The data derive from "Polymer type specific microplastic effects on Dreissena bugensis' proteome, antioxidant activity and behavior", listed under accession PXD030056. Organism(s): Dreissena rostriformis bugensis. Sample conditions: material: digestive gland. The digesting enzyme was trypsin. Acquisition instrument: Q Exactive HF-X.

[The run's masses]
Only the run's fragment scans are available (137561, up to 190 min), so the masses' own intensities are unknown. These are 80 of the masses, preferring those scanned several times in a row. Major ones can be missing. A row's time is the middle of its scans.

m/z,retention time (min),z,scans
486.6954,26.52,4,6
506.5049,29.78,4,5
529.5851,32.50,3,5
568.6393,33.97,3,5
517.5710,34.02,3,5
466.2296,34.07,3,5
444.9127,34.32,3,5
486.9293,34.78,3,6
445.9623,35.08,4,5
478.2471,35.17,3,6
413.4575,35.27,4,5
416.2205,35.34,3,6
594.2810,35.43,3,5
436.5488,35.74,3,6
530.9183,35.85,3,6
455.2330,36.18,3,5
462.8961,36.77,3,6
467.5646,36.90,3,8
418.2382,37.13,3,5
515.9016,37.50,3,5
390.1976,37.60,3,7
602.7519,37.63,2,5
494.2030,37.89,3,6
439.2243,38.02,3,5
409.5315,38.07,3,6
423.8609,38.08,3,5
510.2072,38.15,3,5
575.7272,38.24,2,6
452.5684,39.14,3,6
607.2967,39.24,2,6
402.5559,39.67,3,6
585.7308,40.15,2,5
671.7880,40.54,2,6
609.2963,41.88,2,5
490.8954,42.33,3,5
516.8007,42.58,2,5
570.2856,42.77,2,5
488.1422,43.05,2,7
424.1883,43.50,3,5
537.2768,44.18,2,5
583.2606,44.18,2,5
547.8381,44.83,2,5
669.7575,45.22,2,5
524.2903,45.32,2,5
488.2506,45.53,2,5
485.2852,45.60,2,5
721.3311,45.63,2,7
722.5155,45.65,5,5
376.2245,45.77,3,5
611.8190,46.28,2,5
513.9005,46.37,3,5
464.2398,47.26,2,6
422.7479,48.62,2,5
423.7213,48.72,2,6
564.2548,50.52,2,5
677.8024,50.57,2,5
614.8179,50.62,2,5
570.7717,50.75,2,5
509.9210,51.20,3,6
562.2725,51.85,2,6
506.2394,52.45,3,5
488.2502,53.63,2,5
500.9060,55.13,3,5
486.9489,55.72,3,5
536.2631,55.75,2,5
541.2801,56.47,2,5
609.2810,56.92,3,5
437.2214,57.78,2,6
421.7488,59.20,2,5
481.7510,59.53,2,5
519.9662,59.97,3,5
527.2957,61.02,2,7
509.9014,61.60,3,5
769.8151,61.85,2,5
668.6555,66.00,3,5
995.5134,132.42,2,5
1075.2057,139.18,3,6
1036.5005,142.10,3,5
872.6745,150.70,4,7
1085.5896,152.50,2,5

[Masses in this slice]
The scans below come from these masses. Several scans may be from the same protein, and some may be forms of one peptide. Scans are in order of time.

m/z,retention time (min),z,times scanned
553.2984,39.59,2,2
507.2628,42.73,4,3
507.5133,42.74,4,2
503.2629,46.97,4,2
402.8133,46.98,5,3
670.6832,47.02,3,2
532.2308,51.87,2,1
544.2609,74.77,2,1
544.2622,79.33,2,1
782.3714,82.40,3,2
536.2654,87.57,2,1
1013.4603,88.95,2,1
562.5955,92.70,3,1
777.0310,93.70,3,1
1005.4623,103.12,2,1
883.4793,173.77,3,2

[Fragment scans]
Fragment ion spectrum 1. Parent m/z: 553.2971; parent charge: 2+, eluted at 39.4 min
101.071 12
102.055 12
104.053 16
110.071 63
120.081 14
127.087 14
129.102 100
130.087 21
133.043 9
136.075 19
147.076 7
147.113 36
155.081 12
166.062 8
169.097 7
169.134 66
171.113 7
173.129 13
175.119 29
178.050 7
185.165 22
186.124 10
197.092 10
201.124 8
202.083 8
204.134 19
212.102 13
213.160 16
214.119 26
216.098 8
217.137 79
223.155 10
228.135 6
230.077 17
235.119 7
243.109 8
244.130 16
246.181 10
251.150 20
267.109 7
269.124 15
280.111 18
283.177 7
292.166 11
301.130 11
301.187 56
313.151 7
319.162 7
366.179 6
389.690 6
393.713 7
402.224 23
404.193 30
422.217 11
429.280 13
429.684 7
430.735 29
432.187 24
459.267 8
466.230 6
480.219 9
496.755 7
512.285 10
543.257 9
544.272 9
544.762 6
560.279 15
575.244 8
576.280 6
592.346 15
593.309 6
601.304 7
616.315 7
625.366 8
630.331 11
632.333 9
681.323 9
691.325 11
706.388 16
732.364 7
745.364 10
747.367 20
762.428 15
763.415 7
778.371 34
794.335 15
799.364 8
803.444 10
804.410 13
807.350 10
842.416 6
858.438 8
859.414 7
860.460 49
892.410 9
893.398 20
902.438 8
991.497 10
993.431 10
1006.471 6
What each peak is: imm(M) = 104.053; y1-18 = 129.102; y1-17 = 130.087; imm(Y) = 136.075; y1 = 147.113; y2-18 = 186.124; y2 = 204.134; a2 = 217.137; internal GPN = 269.124; y3-18 = 283.177; y3 = 301.187; y7-17^2 = 393.713; y7^2 = 402.224; y8-17^2 = 422.217; y4 = 429.280; y8^2 = 430.735; internal GPNY = 432.187; y5 = 592.346; y6 = 706.388; y7 = 803.444; b7 = 804.410; y8 = 860.460; y9 = 991.497
Proposed peptide: IMGPNYKPGK picked at isotope +1 0.99
From: Tr-type G domain-containing protein (DPMN_107685, A0A9D4K7C8, Dreissena polymorpha)

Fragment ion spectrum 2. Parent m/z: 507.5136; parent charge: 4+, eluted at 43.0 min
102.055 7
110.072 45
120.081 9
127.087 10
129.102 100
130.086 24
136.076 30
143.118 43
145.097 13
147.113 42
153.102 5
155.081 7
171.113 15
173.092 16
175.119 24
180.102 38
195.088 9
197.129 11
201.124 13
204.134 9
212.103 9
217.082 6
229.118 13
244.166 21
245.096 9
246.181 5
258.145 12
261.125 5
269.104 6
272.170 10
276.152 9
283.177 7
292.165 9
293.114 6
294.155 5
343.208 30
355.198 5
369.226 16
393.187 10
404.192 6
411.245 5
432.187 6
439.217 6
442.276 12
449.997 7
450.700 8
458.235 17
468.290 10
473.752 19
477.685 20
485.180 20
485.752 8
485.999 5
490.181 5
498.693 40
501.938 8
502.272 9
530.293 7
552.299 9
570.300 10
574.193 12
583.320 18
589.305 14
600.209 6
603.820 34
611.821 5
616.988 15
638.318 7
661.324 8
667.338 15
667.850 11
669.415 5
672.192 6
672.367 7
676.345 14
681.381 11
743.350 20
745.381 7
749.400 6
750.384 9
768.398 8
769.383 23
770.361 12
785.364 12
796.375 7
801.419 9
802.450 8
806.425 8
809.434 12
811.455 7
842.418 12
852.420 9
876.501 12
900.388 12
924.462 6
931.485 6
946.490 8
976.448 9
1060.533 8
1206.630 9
What each peak is: imm(E) = 102.055; y1-18 = 129.102; y1-17 = 130.086; imm(Y) = 136.076; y1 = 147.113; b2-64 = 197.129; y2-18 = 258.145; b2 = 261.125; y2 = 276.152; y3 = 439.217; y4 = 552.299; y14^3 = 570.300; y15^3 = 589.305; y10^2 = 603.820; y16^3 = 638.318; y5 = 667.338; y12^2 = 749.400; y6 = 796.375; y13^2 = 806.425; y7 = 924.462; y10 = 1206.630
Proposed peptide: IM[Oxidation]GPNYKPGKKEDLYEK picked at isotope +1 0.95
From: Tr-type G domain-containing protein (DPMN_107685, A0A9D4K7C8, Dreissena polymorpha)

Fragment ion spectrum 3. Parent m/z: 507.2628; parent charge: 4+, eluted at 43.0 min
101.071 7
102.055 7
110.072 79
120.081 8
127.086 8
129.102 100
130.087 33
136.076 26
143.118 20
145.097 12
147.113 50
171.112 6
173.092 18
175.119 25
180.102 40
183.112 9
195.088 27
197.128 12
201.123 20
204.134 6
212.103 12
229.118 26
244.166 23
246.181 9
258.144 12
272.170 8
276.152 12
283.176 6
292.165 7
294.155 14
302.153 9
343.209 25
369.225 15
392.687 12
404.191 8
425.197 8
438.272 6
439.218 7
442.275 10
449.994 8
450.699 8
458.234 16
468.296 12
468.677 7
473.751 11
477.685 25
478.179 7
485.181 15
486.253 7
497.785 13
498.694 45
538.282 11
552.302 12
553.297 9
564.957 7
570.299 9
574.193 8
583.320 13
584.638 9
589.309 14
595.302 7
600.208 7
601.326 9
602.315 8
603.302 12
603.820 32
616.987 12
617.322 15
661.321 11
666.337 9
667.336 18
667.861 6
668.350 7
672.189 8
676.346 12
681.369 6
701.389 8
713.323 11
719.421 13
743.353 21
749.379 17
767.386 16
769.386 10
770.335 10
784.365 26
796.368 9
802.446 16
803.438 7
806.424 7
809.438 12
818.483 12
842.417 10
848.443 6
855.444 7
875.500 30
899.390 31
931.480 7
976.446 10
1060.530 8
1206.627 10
What each peak is: imm(E) = 102.055; y1-18 = 129.102; y1-17 = 130.087; imm(Y) = 136.076; y1 = 147.113; b2-64 = 197.128; y2-18 = 258.144; y2 = 276.152; y3 = 439.218; y4 = 552.302; y14^3 = 570.299; y15^3 = 589.309; y10-17^2 = 595.302; y10^2 = 603.820; y5 = 667.336; y11^2 = 667.861; y6 = 796.368; y13^2 = 806.424; y10 = 1206.627
Proposed peptide: IM[Oxidation]GPNYKPGKKEDLYEK 0.99
From: Tr-type G domain-containing protein (DPMN_107685, A0A9D4K7C8, Dreissena polymorpha)
Likely also present: HGVMIGATVK, 2+, precursor 506.78. Ions: b2 = 195.088; y2 = 246.181; b3 = 294.155; b4 = 425.197; b5 = 538.282; b7 = 666.337; b8 = 767.386; y8 = 818.483; y9 = 875.500

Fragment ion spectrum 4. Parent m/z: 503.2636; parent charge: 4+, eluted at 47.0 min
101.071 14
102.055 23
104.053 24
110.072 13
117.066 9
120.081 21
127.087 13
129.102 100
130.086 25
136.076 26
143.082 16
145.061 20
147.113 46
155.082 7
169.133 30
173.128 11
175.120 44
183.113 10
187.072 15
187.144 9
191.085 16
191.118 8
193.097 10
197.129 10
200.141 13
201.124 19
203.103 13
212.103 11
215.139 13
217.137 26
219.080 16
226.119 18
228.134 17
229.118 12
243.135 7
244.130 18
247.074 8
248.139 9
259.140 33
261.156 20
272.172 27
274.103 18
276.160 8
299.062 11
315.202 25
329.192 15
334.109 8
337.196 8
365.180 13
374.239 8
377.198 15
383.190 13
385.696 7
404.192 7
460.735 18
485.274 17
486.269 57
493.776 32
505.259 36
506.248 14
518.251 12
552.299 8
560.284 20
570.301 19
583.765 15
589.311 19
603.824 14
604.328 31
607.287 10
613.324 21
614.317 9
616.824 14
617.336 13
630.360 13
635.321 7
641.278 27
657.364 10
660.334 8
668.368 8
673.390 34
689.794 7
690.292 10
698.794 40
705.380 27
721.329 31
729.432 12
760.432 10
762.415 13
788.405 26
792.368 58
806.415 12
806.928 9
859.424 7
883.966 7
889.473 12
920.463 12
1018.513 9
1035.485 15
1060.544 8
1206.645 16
Relative to scan 3, the neutral mass is about 16.00 Da lighter. Recurring here: that scan's y1, y2, y4, y10, y10^2, y13^2, y14^3 and y15^3.
What each peak is: imm(E) = 102.055; imm(M) = 104.053; y1-18 = 129.102; y1-17 = 130.086; imm(Y) = 136.076; y1 = 147.113; a2 = 217.137; y2 = 276.160; y4 = 552.299; y14^3 = 570.301; y15^3 = 589.311; y10^2 = 603.824; y13^2 = 806.415; b15-17^2 = 859.424; y10 = 1206.645
Proposed peptide: IMGPNYKPGKKEDLYEK 0.90
From: Tr-type G domain-containing protein (DPMN_107685, A0A9D4K7C8, Dreissena polymorpha)

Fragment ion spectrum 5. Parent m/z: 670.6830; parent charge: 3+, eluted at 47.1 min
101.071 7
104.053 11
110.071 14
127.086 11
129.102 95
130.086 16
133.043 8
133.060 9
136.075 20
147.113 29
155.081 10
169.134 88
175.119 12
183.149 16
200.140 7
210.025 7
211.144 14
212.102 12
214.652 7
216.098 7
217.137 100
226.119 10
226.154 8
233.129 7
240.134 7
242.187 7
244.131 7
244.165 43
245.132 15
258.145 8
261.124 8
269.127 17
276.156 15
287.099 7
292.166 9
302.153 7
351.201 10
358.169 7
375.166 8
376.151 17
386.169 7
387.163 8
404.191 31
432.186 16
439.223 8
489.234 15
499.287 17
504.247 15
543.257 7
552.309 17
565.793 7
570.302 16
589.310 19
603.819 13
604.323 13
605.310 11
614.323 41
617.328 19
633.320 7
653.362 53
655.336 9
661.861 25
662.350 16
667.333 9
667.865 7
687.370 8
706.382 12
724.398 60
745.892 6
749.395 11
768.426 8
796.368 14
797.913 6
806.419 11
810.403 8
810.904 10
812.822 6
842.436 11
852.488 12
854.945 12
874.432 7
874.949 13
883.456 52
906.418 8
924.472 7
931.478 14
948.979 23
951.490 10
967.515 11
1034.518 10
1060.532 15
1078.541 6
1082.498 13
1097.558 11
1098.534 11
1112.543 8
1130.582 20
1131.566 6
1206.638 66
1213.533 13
The same neutral mass as scan 4, at another charge and at about the same time. Recurring here: that scan's y1, y2, y4, y10, y10^2, y13^2, y14^3 and y15^3.
What each peak is: imm(M) = 104.053; y1-18 = 129.102; y1-17 = 130.086; imm(Y) = 136.075; y1 = 147.113; a2 = 217.137; b2 = 245.132; y2-18 = 258.145; y2 = 276.156; b3 = 302.153; internal PNY = 375.166; internal GPNY = 432.186; y3 = 439.223; y4 = 552.309; y14^3 = 570.302; y15^3 = 589.310; y10^2 = 603.819; y10^2 isotope = 604.323; internal PGKKED = 655.336; y5 = 667.333; y11^2 = 667.865; y12^2 = 749.395; y6 = 796.368; y13-17^2 = 797.913; y13^2 = 806.419; y14^2 = 854.945; y15-17^2 = 874.949; y15^2 = 883.456; y7 = 924.472; y16^2 = 948.979; y10 = 1206.638
Proposed peptide: IMGPNYKPGKKEDLYEK 0.99
From: Tr-type G domain-containing protein (DPMN_107685, A0A9D4K7C8, Dreissena polymorpha)
Likely also present: LPYDKPGAPGTPK, 2+, precursor 670.86. Ions: b2 = 211.144; y2 = 244.165; b4 = 489.234; y5 = 499.287; b5 = 617.328; y8 = 724.398; b8 = 842.436; y9 = 852.488; y10 = 967.515; b11 = 1097.558; y11 = 1130.582

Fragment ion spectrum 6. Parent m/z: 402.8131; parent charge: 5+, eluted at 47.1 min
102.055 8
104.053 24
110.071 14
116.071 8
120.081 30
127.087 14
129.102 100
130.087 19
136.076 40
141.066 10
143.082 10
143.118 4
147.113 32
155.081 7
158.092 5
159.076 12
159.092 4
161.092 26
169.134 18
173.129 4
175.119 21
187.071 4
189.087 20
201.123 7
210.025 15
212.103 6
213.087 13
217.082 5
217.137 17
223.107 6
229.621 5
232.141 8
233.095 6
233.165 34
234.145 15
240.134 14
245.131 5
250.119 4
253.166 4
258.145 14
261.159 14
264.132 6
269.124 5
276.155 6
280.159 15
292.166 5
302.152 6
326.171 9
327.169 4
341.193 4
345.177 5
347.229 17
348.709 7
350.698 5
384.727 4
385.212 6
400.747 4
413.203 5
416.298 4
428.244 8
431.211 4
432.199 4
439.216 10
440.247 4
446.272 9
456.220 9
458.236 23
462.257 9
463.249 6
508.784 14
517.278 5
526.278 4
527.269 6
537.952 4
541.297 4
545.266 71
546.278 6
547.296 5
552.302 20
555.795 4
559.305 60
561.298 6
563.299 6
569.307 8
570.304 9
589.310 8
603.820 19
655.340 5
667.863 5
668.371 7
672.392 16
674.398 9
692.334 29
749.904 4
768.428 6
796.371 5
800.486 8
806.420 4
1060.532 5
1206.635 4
Same neutral mass as scan 5, at another charge and at about the same time. The peaks in common include that scan's y4, y6, y10, y10^2, y11^2, y13^2, y14^3 and y15^3.
What each peak is: imm(E) = 102.055; imm(M) = 104.053; y1-18 = 129.102; y1-17 = 130.087; imm(Y) = 136.076; y1 = 147.113; a2 = 217.137; b2 = 245.131; y2-18 = 258.145; internal GPN = 269.124; y2 = 276.155; b3 = 302.152; y3 = 439.216; y13^3 = 537.952; y4 = 552.302; y14^3 = 570.304; y15^3 = 589.310; y10^2 = 603.820; internal PGKKED = 655.340; y11^2 = 667.863; y11^2 isotope = 668.371; y6 = 796.371; y13^2 = 806.420; y10 = 1206.635
Proposed peptide: IMGPNYKPGKKEDLYEK 0.99
From: Tr-type G domain-containing protein (DPMN_107685, A0A9D4K7C8, Dreissena polymorpha)
Likely also present: TSSEKIPDLSK, 3+, precursor 402.22. Ions: b2 = 189.087; y2 = 234.145; y3 = 347.229; y4 = 462.257; y5 = 559.305; y6 = 672.392; y7 = 800.486

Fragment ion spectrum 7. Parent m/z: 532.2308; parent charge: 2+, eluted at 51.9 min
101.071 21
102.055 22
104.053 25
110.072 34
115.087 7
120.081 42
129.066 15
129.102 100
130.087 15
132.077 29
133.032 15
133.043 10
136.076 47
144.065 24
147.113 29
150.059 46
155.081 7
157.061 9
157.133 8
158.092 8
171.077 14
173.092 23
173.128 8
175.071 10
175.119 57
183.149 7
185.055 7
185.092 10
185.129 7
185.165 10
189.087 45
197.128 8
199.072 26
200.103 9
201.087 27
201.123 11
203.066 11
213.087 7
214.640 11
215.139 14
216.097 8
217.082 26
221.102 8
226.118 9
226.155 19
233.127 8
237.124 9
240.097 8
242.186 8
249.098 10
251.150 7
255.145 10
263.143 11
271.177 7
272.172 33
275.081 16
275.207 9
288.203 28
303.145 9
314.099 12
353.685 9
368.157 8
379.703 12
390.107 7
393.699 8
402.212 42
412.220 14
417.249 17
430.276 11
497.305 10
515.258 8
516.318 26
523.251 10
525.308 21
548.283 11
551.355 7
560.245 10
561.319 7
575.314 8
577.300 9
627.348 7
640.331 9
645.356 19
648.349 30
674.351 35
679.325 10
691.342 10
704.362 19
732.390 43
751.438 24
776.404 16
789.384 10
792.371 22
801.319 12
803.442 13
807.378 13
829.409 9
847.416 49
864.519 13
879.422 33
What each peak is: imm(E) = 102.055; imm(M) = 104.053; imm(C(cam)) = 133.043; y1 = 150.059; y2 = 263.143; b2 = 275.081; b3 = 390.107; y5 = 577.300; y6 = 674.351; y7 = 789.384; b7 = 801.319
Proposed peptide: NC[Carbamidomethyl]DPKGELM 0.50
From: Tr-type G domain-containing protein (DPMN_107685, A0A9D4K7C8, Dreissena polymorpha), if the peptide is right

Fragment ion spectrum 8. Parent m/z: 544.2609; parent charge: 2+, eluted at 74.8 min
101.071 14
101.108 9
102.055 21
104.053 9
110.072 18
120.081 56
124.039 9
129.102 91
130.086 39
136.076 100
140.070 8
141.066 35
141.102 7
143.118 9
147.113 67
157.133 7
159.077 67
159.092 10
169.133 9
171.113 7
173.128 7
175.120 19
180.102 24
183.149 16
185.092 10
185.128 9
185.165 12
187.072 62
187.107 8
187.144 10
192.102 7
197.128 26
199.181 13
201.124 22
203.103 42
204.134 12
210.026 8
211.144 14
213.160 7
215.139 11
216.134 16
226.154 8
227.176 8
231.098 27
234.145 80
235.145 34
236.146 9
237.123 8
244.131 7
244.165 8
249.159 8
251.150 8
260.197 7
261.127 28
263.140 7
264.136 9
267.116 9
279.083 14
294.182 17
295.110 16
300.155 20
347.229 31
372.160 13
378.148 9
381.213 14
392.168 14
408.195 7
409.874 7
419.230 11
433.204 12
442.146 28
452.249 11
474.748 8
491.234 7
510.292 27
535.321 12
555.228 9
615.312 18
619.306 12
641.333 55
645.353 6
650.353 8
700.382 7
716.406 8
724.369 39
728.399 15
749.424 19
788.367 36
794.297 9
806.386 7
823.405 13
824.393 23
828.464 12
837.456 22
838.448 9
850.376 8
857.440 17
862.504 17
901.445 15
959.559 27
What each peak is: imm(K) = 101.108; imm(E) = 102.055; imm(M) = 104.053; y1-18 = 129.102; y1-17 = 130.086; imm(Y) = 136.076; y1 = 147.113; a2 = 159.077; b2 = 187.072; y2-18 = 216.134; y2 = 234.145; b3 = 300.155; y3 = 347.229; internal LM[Oxidation]M = 392.168; internal MYI = 408.195; internal M[Oxidation]MY = 442.146; y4 = 510.292; internal LM[Oxidation]MY = 555.228; y5 = 641.333; y6-64 = 724.369; y6 = 788.367; y7-64 = 837.456; y7 = 901.445
Proposed peptide: GELM[Oxidation]MYISK 0.95
From: Tr-type G domain-containing protein (DPMN_107685, A0A9D4K7C8, Dreissena polymorpha)

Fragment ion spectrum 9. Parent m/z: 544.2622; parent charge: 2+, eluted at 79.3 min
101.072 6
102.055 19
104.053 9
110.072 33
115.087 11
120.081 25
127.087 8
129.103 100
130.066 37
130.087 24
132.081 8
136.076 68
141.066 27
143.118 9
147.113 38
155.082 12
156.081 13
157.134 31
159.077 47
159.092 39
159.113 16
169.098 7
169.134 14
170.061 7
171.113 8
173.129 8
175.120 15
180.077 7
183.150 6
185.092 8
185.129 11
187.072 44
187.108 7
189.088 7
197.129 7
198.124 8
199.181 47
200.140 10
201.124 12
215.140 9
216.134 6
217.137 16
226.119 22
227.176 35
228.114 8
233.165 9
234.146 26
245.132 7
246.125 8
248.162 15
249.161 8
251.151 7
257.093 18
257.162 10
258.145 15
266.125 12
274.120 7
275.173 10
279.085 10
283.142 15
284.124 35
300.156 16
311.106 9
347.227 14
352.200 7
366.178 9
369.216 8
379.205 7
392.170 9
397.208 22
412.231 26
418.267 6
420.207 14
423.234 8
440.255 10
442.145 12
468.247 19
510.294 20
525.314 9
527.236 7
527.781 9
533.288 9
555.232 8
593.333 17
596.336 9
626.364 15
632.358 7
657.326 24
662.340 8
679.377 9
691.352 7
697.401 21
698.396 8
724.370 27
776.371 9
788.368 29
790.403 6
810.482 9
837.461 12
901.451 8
The same precursor as scan 8, but 5 min later. A modification may sit on another residue here, which would move the fragments between the two sites. The peaks in common include scan 8's b2, b3, y1, y2, y3, y4, y6 and y7.
What each peak is: imm(E) = 102.055; imm(M) = 104.053; y1-18 = 129.103; y1-17 = 130.087; imm(Y) = 136.076; y1 = 147.113; a2 = 159.077; b2 = 187.072; y2-18 = 216.134; y2 = 234.146; b3 = 300.156; y3 = 347.227; internal LMM[Oxidation] = 392.170; internal MM[Oxidation]Y = 442.145; y4 = 510.294; internal LMM[Oxidation]Y = 555.232; y5-64 = 593.333; y5 = 657.326; y6-64 = 724.370; y6 = 788.368; y7-64 = 837.461; y7 = 901.451
Proposed peptide: GELMM[Oxidation]YISK 0.98
From: Tr-type G domain-containing protein (DPMN_107685, A0A9D4K7C8, Dreissena polymorpha)
Likely also present: WSPQGTYLATLHQK, 3+, precursor 543.95. Ions: b2 = 274.120; y2 = 275.173; y3 = 412.231; y4 = 525.314; y5 = 626.364; y6 = 697.401; y7 = 810.482

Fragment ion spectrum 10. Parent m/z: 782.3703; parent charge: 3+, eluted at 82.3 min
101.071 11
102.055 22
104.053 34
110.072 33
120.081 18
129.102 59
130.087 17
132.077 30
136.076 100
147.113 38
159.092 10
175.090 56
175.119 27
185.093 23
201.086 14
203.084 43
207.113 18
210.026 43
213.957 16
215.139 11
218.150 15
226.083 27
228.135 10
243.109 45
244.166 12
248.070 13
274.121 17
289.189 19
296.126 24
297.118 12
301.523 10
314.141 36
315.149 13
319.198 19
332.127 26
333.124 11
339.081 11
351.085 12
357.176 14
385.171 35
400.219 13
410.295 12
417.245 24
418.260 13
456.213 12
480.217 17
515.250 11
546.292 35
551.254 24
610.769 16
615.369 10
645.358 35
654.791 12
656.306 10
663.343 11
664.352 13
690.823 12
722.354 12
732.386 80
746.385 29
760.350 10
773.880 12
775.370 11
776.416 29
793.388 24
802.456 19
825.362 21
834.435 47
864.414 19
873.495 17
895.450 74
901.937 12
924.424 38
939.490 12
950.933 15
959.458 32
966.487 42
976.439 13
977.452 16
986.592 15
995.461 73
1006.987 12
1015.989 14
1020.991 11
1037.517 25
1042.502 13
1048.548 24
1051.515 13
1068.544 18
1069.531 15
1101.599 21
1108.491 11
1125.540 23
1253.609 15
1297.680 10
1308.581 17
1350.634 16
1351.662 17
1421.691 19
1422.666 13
What each peak is: none made
Proposed peptide: unknown

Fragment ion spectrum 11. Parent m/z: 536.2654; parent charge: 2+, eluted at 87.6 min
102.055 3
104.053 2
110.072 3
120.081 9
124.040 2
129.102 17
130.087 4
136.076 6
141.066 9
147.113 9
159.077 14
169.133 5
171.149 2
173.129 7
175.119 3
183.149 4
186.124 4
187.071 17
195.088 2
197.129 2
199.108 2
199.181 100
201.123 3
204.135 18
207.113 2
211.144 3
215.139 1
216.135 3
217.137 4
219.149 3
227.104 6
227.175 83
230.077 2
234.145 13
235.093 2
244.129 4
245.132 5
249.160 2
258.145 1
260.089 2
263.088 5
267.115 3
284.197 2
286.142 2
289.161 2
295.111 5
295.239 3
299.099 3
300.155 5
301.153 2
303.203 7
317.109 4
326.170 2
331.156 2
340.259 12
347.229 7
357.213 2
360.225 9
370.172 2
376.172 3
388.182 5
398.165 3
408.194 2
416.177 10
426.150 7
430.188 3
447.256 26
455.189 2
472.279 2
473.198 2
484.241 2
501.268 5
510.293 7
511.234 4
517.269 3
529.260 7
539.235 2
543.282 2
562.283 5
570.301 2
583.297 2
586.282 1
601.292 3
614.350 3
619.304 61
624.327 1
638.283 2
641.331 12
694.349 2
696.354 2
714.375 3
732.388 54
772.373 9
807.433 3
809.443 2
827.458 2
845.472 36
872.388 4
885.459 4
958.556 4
Against scan 8, the neutral mass is about 15.99 Da lighter. The peaks in common include scan 8's b2, b3, y1, y2, y3, y4 and y5. Shifted by that mass: scan 8's y6 to 772.373, y7 to 885.459.
What each peak is: imm(E) = 102.055; imm(M) = 104.053; y1-18 = 129.102; y1-17 = 130.087; imm(Y) = 136.076; y1 = 147.113; a2 = 159.077; b2 = 187.071; y2-18 = 216.135; y2 = 234.145; b3 = 300.155; y3 = 347.229; y4 = 510.293; y5 = 641.331; y6 = 772.373; y7 = 885.459
Proposed peptide: GELMMYISK 0.90
From: Tr-type G domain-containing protein (DPMN_107685, A0A9D4K7C8, Dreissena polymorpha)

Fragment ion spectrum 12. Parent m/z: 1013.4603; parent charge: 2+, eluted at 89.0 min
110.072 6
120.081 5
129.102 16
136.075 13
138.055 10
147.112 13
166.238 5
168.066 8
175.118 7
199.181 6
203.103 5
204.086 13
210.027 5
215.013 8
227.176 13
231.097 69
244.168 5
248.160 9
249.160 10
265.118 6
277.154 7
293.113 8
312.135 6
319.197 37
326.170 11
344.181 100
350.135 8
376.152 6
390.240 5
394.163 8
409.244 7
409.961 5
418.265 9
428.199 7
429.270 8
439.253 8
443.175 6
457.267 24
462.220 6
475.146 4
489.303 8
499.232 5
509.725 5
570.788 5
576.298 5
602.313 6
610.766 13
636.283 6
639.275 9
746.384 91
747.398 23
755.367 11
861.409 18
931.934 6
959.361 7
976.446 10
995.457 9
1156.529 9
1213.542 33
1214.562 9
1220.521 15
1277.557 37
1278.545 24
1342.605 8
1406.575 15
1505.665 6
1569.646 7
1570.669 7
What each peak is: y1-18 = 129.102; imm(Y) = 136.075; y1 = 147.112; internal LL-28 = 199.181; a2 = 203.103; internal LL = 227.176; b2 = 231.097; y2 = 248.160; internal LY-28 = 249.160; internal YE-28 = 265.118; internal LY = 277.154; internal YE = 293.113; b3-18 = 326.170; b3 = 344.181; internal YEG = 350.135; internal LLY = 390.240; a4 = 429.270; b4-18 = 439.253; b4 = 457.267; internal PM[Oxidation]DD = 475.146; internal PC[Propionamide]AVG = 499.232; b5-18 = 602.313; y11^2 = 610.766; y12^2 = 639.275; y7 = 746.384; y8 = 861.409; y9 = 976.446; y11-64 = 1156.529; y12-64 = 1213.542; y11 = 1220.521; y12 = 1277.557; y13 = 1406.575; y14 = 1569.646
Proposed peptide: TELLYEGPM[Oxidation]DDPC[Propionamide]AVGTK 0.60; alternatively TELLYEGP[Oxidation]MDDPC[Propionamide]AVGTK 0.10
Localization is not certain.
From: Tr-type G domain-containing protein (DPMN_107685, A0A9D4K7C8, Dreissena polymorpha), if the peptide is right

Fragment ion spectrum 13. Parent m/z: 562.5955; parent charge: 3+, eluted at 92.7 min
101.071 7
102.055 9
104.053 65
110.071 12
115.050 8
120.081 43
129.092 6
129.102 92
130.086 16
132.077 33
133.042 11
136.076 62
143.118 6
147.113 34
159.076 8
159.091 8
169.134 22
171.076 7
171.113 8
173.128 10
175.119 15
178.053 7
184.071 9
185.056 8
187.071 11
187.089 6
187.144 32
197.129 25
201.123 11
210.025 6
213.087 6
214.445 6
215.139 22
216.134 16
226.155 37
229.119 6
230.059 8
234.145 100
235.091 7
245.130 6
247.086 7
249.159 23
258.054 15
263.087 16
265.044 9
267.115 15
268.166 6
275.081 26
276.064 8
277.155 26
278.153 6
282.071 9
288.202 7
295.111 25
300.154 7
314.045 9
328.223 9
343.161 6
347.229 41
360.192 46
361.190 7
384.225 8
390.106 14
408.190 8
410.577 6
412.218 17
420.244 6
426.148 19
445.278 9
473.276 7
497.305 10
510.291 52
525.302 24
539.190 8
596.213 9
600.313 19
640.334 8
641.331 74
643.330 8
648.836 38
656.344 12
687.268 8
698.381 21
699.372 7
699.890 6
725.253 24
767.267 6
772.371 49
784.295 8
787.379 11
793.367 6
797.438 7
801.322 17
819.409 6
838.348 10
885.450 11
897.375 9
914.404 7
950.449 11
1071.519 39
Against scan 11, the neutral mass is about 614.25 Da heavier. The peaks in common include that scan's y1, y2, y3, y4, y5, y6 and y7. Shifted by that mass: scan 11's b2 to 801.322 (b7 here), b3 to 914.404 (b8 here).
What each peak is: imm(E) = 102.055; imm(M) = 104.053; y1-18 = 129.102; y1-17 = 130.086; imm(C(cam)) = 133.042; imm(Y) = 136.076; y1 = 147.113; internal GE-28 = 159.076; internal IS-28 = 173.128; internal GE = 187.071; internal IS = 201.123; internal DP = 213.087; y2-18 = 216.134; internal PK = 226.155; y2 = 234.145; internal MM-28 = 235.091; internal LM = 245.130; a2 = 247.086; internal YI-28 = 249.159; b2-17 = 258.054; internal MM = 263.087; internal MY-28 = 267.115; b2 = 275.081; internal C[Carbamidomethyl]D = 276.064; internal YI = 277.155; internal MY = 295.111; internal GEL = 300.154; y3 = 347.229; b3 = 390.106; internal PKGE = 412.218; internal MMY = 426.148; y4 = 510.291; internal PKGEL = 525.302; y10^2 = 600.313; y5 = 641.331; y11^2 = 648.836; internal PKGELM = 656.344; y6 = 772.371; b7-17 = 784.295; b7 = 801.322; y7 = 885.450; b8-17 = 897.375; b8 = 914.404; y9 = 1071.519
Proposed peptide: NC[Carbamidomethyl]DPKGELMMYISK 0.99
From: Tr-type G domain-containing protein (DPMN_107685, A0A9D4K7C8, Dreissena polymorpha)

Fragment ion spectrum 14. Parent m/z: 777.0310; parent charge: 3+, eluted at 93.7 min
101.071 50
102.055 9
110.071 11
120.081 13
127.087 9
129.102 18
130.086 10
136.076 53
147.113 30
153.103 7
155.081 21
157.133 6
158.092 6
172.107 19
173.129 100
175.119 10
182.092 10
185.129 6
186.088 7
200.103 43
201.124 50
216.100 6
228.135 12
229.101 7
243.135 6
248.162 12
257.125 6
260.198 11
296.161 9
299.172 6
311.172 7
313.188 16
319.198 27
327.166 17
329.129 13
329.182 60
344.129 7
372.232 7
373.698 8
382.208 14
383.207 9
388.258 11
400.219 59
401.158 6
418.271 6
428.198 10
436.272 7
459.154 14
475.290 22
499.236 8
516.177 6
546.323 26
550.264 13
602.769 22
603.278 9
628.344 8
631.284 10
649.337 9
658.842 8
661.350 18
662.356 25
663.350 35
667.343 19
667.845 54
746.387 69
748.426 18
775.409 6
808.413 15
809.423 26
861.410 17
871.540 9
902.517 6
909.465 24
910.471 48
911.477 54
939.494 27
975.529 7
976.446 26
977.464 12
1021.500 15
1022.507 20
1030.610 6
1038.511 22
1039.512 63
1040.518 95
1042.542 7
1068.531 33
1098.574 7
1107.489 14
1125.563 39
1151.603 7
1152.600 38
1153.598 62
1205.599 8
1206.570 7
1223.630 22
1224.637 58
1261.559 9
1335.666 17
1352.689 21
What each peak is: imm(E) = 102.055; y1-18 = 129.102; y1-17 = 130.086; imm(Y) = 136.076; y1 = 147.113; internal AVG = 228.135; y2 = 248.162; internal AVGT = 329.182; internal PMD = 344.129; y7^2 = 373.698; internal PMDD = 459.154; y5 = 475.290; internal PC[Propionamide]AVG = 499.236; b4 = 550.264; y11^2 = 602.769; y12^2 = 631.284; y6 = 649.337; b5 = 663.350; y7 = 746.387; y8 = 861.410; b7 = 939.494; y9 = 976.446; b8 = 1068.531; y10 = 1107.489; b9 = 1125.563; b10-17 = 1205.599; y12 = 1261.559; b11-18 = 1335.666
Proposed peptide: YRTELLYEGPMDDPC[Propionamide]AVGTK 0.30
From: Tr-type G domain-containing protein (DPMN_107685, A0A9D4K7C8, Dreissena polymorpha), if the peptide is right

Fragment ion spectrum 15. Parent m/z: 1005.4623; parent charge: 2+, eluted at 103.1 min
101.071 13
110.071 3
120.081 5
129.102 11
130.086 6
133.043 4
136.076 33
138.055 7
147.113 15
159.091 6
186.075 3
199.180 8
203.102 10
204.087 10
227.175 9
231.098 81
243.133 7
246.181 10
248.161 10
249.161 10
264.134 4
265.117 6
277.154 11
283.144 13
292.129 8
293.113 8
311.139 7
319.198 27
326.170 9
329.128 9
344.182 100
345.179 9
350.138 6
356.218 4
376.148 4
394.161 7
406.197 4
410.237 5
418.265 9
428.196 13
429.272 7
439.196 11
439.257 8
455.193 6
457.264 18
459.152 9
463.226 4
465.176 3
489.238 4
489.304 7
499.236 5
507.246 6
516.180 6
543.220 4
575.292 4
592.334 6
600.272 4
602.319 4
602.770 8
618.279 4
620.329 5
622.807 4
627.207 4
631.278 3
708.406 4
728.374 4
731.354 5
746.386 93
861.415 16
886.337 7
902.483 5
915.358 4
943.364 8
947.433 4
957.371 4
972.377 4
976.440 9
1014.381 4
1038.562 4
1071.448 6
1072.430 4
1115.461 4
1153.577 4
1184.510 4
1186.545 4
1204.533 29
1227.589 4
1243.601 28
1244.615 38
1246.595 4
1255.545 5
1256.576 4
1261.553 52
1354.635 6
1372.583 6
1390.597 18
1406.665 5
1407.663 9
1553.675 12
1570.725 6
What each peak is: y1-18 = 129.102; y1-17 = 130.086; imm(Y) = 136.076; y1 = 147.113; internal LL-28 = 199.180; a2 = 203.102; internal LL = 227.175; b2 = 231.098; internal EL = 243.133; y2 = 248.161; internal LY-28 = 249.161; internal YE-28 = 265.117; internal LY = 277.154; internal YE = 293.113; b3-18 = 326.170; b3 = 344.182; internal ELL = 356.218; internal LYE = 406.197; a4 = 429.272; b4-18 = 439.257; b4 = 457.264; internal PMDD = 459.152; internal PC[Propionamide]AVG = 499.236; a5 = 592.334; b5-18 = 602.319; y11^2 = 602.770; b5 = 620.329; y12^2 = 631.278; y7-18 = 728.374; b6-18 = 731.354; y7 = 746.386; y8 = 861.415; y9 = 976.440; y11 = 1204.533; y12 = 1261.553; y13-18 = 1372.583; y13 = 1390.597
Proposed peptide: TELLYEGPMDDPC[Propionamide]AVGTK 0.65
From: Tr-type G domain-containing protein (DPMN_107685, A0A9D4K7C8, Dreissena polymorpha), if the peptide is right

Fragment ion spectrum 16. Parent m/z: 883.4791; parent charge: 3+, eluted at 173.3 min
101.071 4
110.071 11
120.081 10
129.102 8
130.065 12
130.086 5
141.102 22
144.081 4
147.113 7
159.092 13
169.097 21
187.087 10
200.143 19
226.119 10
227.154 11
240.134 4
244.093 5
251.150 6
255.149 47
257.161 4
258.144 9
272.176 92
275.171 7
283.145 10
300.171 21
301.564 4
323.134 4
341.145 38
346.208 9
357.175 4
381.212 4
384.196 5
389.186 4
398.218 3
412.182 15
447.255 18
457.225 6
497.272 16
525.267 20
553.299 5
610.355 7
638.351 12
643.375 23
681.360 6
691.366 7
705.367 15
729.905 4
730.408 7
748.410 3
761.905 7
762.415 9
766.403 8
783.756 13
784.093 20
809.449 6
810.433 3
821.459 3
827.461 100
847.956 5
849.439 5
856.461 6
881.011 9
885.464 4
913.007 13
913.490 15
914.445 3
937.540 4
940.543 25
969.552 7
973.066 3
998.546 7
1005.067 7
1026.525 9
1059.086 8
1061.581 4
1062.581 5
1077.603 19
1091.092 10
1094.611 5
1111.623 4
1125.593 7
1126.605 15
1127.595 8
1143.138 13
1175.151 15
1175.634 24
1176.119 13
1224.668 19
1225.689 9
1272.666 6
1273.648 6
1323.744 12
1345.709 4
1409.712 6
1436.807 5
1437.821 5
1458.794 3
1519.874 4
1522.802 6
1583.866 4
What each peak is: imm(Q) = 101.071; imm(H) = 110.071; imm(F) = 120.081; y1-18 = 129.102; y1-17 = 130.086; internal PA-28 = 141.102; y1 = 147.113; imm(W) = 159.092; internal PA = 169.097; internal PAG = 226.119; internal AGD = 244.093; internal HL = 251.150; y2-18 = 257.161; y2-17 = 258.144; a2 = 272.176; y2 = 275.171; b2 = 300.171; internal PAGD = 341.145; y3 = 346.208; internal GDAL = 357.175; internal PSPV = 381.212; internal LQM[Oxidation] = 389.186; internal FHL = 398.218; internal PAGDA = 412.182; y4 = 447.255; internal PVTAQ = 497.272; internal PAGDAL = 525.267; internal PSPVTA = 553.299; y6 = 643.375; y7 = 730.408; y22^3 = 783.756; y22^3 isotope = 784.093; y8-18 = 809.449; y8-17 = 810.433; y23^3 = 821.459; y8 = 827.461; y15-17^2 = 847.956; y15^2 = 856.461; y16-64^2 = 881.011; y16^2 = 913.007; y9 = 940.543; y17^2 = 969.552; y18-64^2 = 973.066; y18^2 = 1005.067; y20-64^2 = 1059.086; y19^2 = 1062.581; y10 = 1077.603; y20^2 = 1091.092; y21-64^2 = 1094.611; y21^2 = 1126.605; y11 = 1224.668; y12 = 1323.744; y13 = 1436.807; y13 isotope = 1437.821; y14 = 1583.866
Proposed peptide: WLPAGDALLQM[Oxidation]IVFHLPSPVTAQK 0.99
From: Tr-type G domain-containing protein (DPMN_107685, A0A9D4K7C8, Dreissena polymorpha)

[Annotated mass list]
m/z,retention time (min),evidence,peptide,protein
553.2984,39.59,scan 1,IMGPNYKPGK picked at isotope +1,Tr-type G domain-containing protein (A0A9D4K7C8)
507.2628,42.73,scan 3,IM[Oxidation]GPNYKPGKKEDLYEK,Tr-type G domain-containing protein (A0A9D4K7C8)
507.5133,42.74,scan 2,IM[Oxidation]GPNYKPGKKEDLYEK picked at isotope +1,Tr-type G domain-containing protein (A0A9D4K7C8)
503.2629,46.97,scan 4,IMGPNYKPGKKEDLYEK,Tr-type G domain-containing protein (A0A9D4K7C8)
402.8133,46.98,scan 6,IMGPNYKPGKKEDLYEK,Tr-type G domain-containing protein (A0A9D4K7C8)
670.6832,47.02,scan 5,IMGPNYKPGKKEDLYEK,Tr-type G domain-containing protein (A0A9D4K7C8)
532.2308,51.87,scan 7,NC[Carbamidomethyl]DPKGELM (uncertain),"Tr-type G domain-containing protein (A0A9D4K7C8), if the peptide is right"
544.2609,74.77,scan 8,GELM[Oxidation]MYISK,Tr-type G domain-containing protein (A0A9D4K7C8)
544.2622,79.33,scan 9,GELMM[Oxidation]YISK,Tr-type G domain-containing protein (A0A9D4K7C8)
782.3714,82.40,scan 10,unknown,-
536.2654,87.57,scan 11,GELMMYISK,Tr-type G domain-containing protein (A0A9D4K7C8)
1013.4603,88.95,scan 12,TELLYEGPM[Oxidation]DDPC[Propionamide]AVGTK (uncertain),"Tr-type G domain-containing protein (A0A9D4K7C8), if the peptide is right"
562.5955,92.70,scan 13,NC[Carbamidomethyl]DPKGELMMYISK,Tr-type G domain-containing protein (A0A9D4K7C8)
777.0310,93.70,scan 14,YRTELLYEGPMDDPC[Propionamide]AVGTK (only a guess),"Tr-type G domain-containing protein (A0A9D4K7C8), if the peptide is right"
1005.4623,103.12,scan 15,TELLYEGPMDDPC[Propionamide]AVGTK (uncertain),"Tr-type G domain-containing protein (A0A9D4K7C8), if the peptide is right"
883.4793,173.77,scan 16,WLPAGDALLQM[Oxidation]IVFHLPSPVTAQK,Tr-type G domain-containing protein (A0A9D4K7C8)

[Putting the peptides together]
- Scans 1, 2, 3, 4, 5, 6, 8, 9, 11, 13 and 16: 5 peptides of Tr-type G domain-containing protein (DPMN_107685, A0A9D4K7C8, Dreissena polymorpha). These scans cover residues 337-360, 381-394 and 423-439 of its 689 residues. Scans 7, 12, 14 and 15 may belong here too.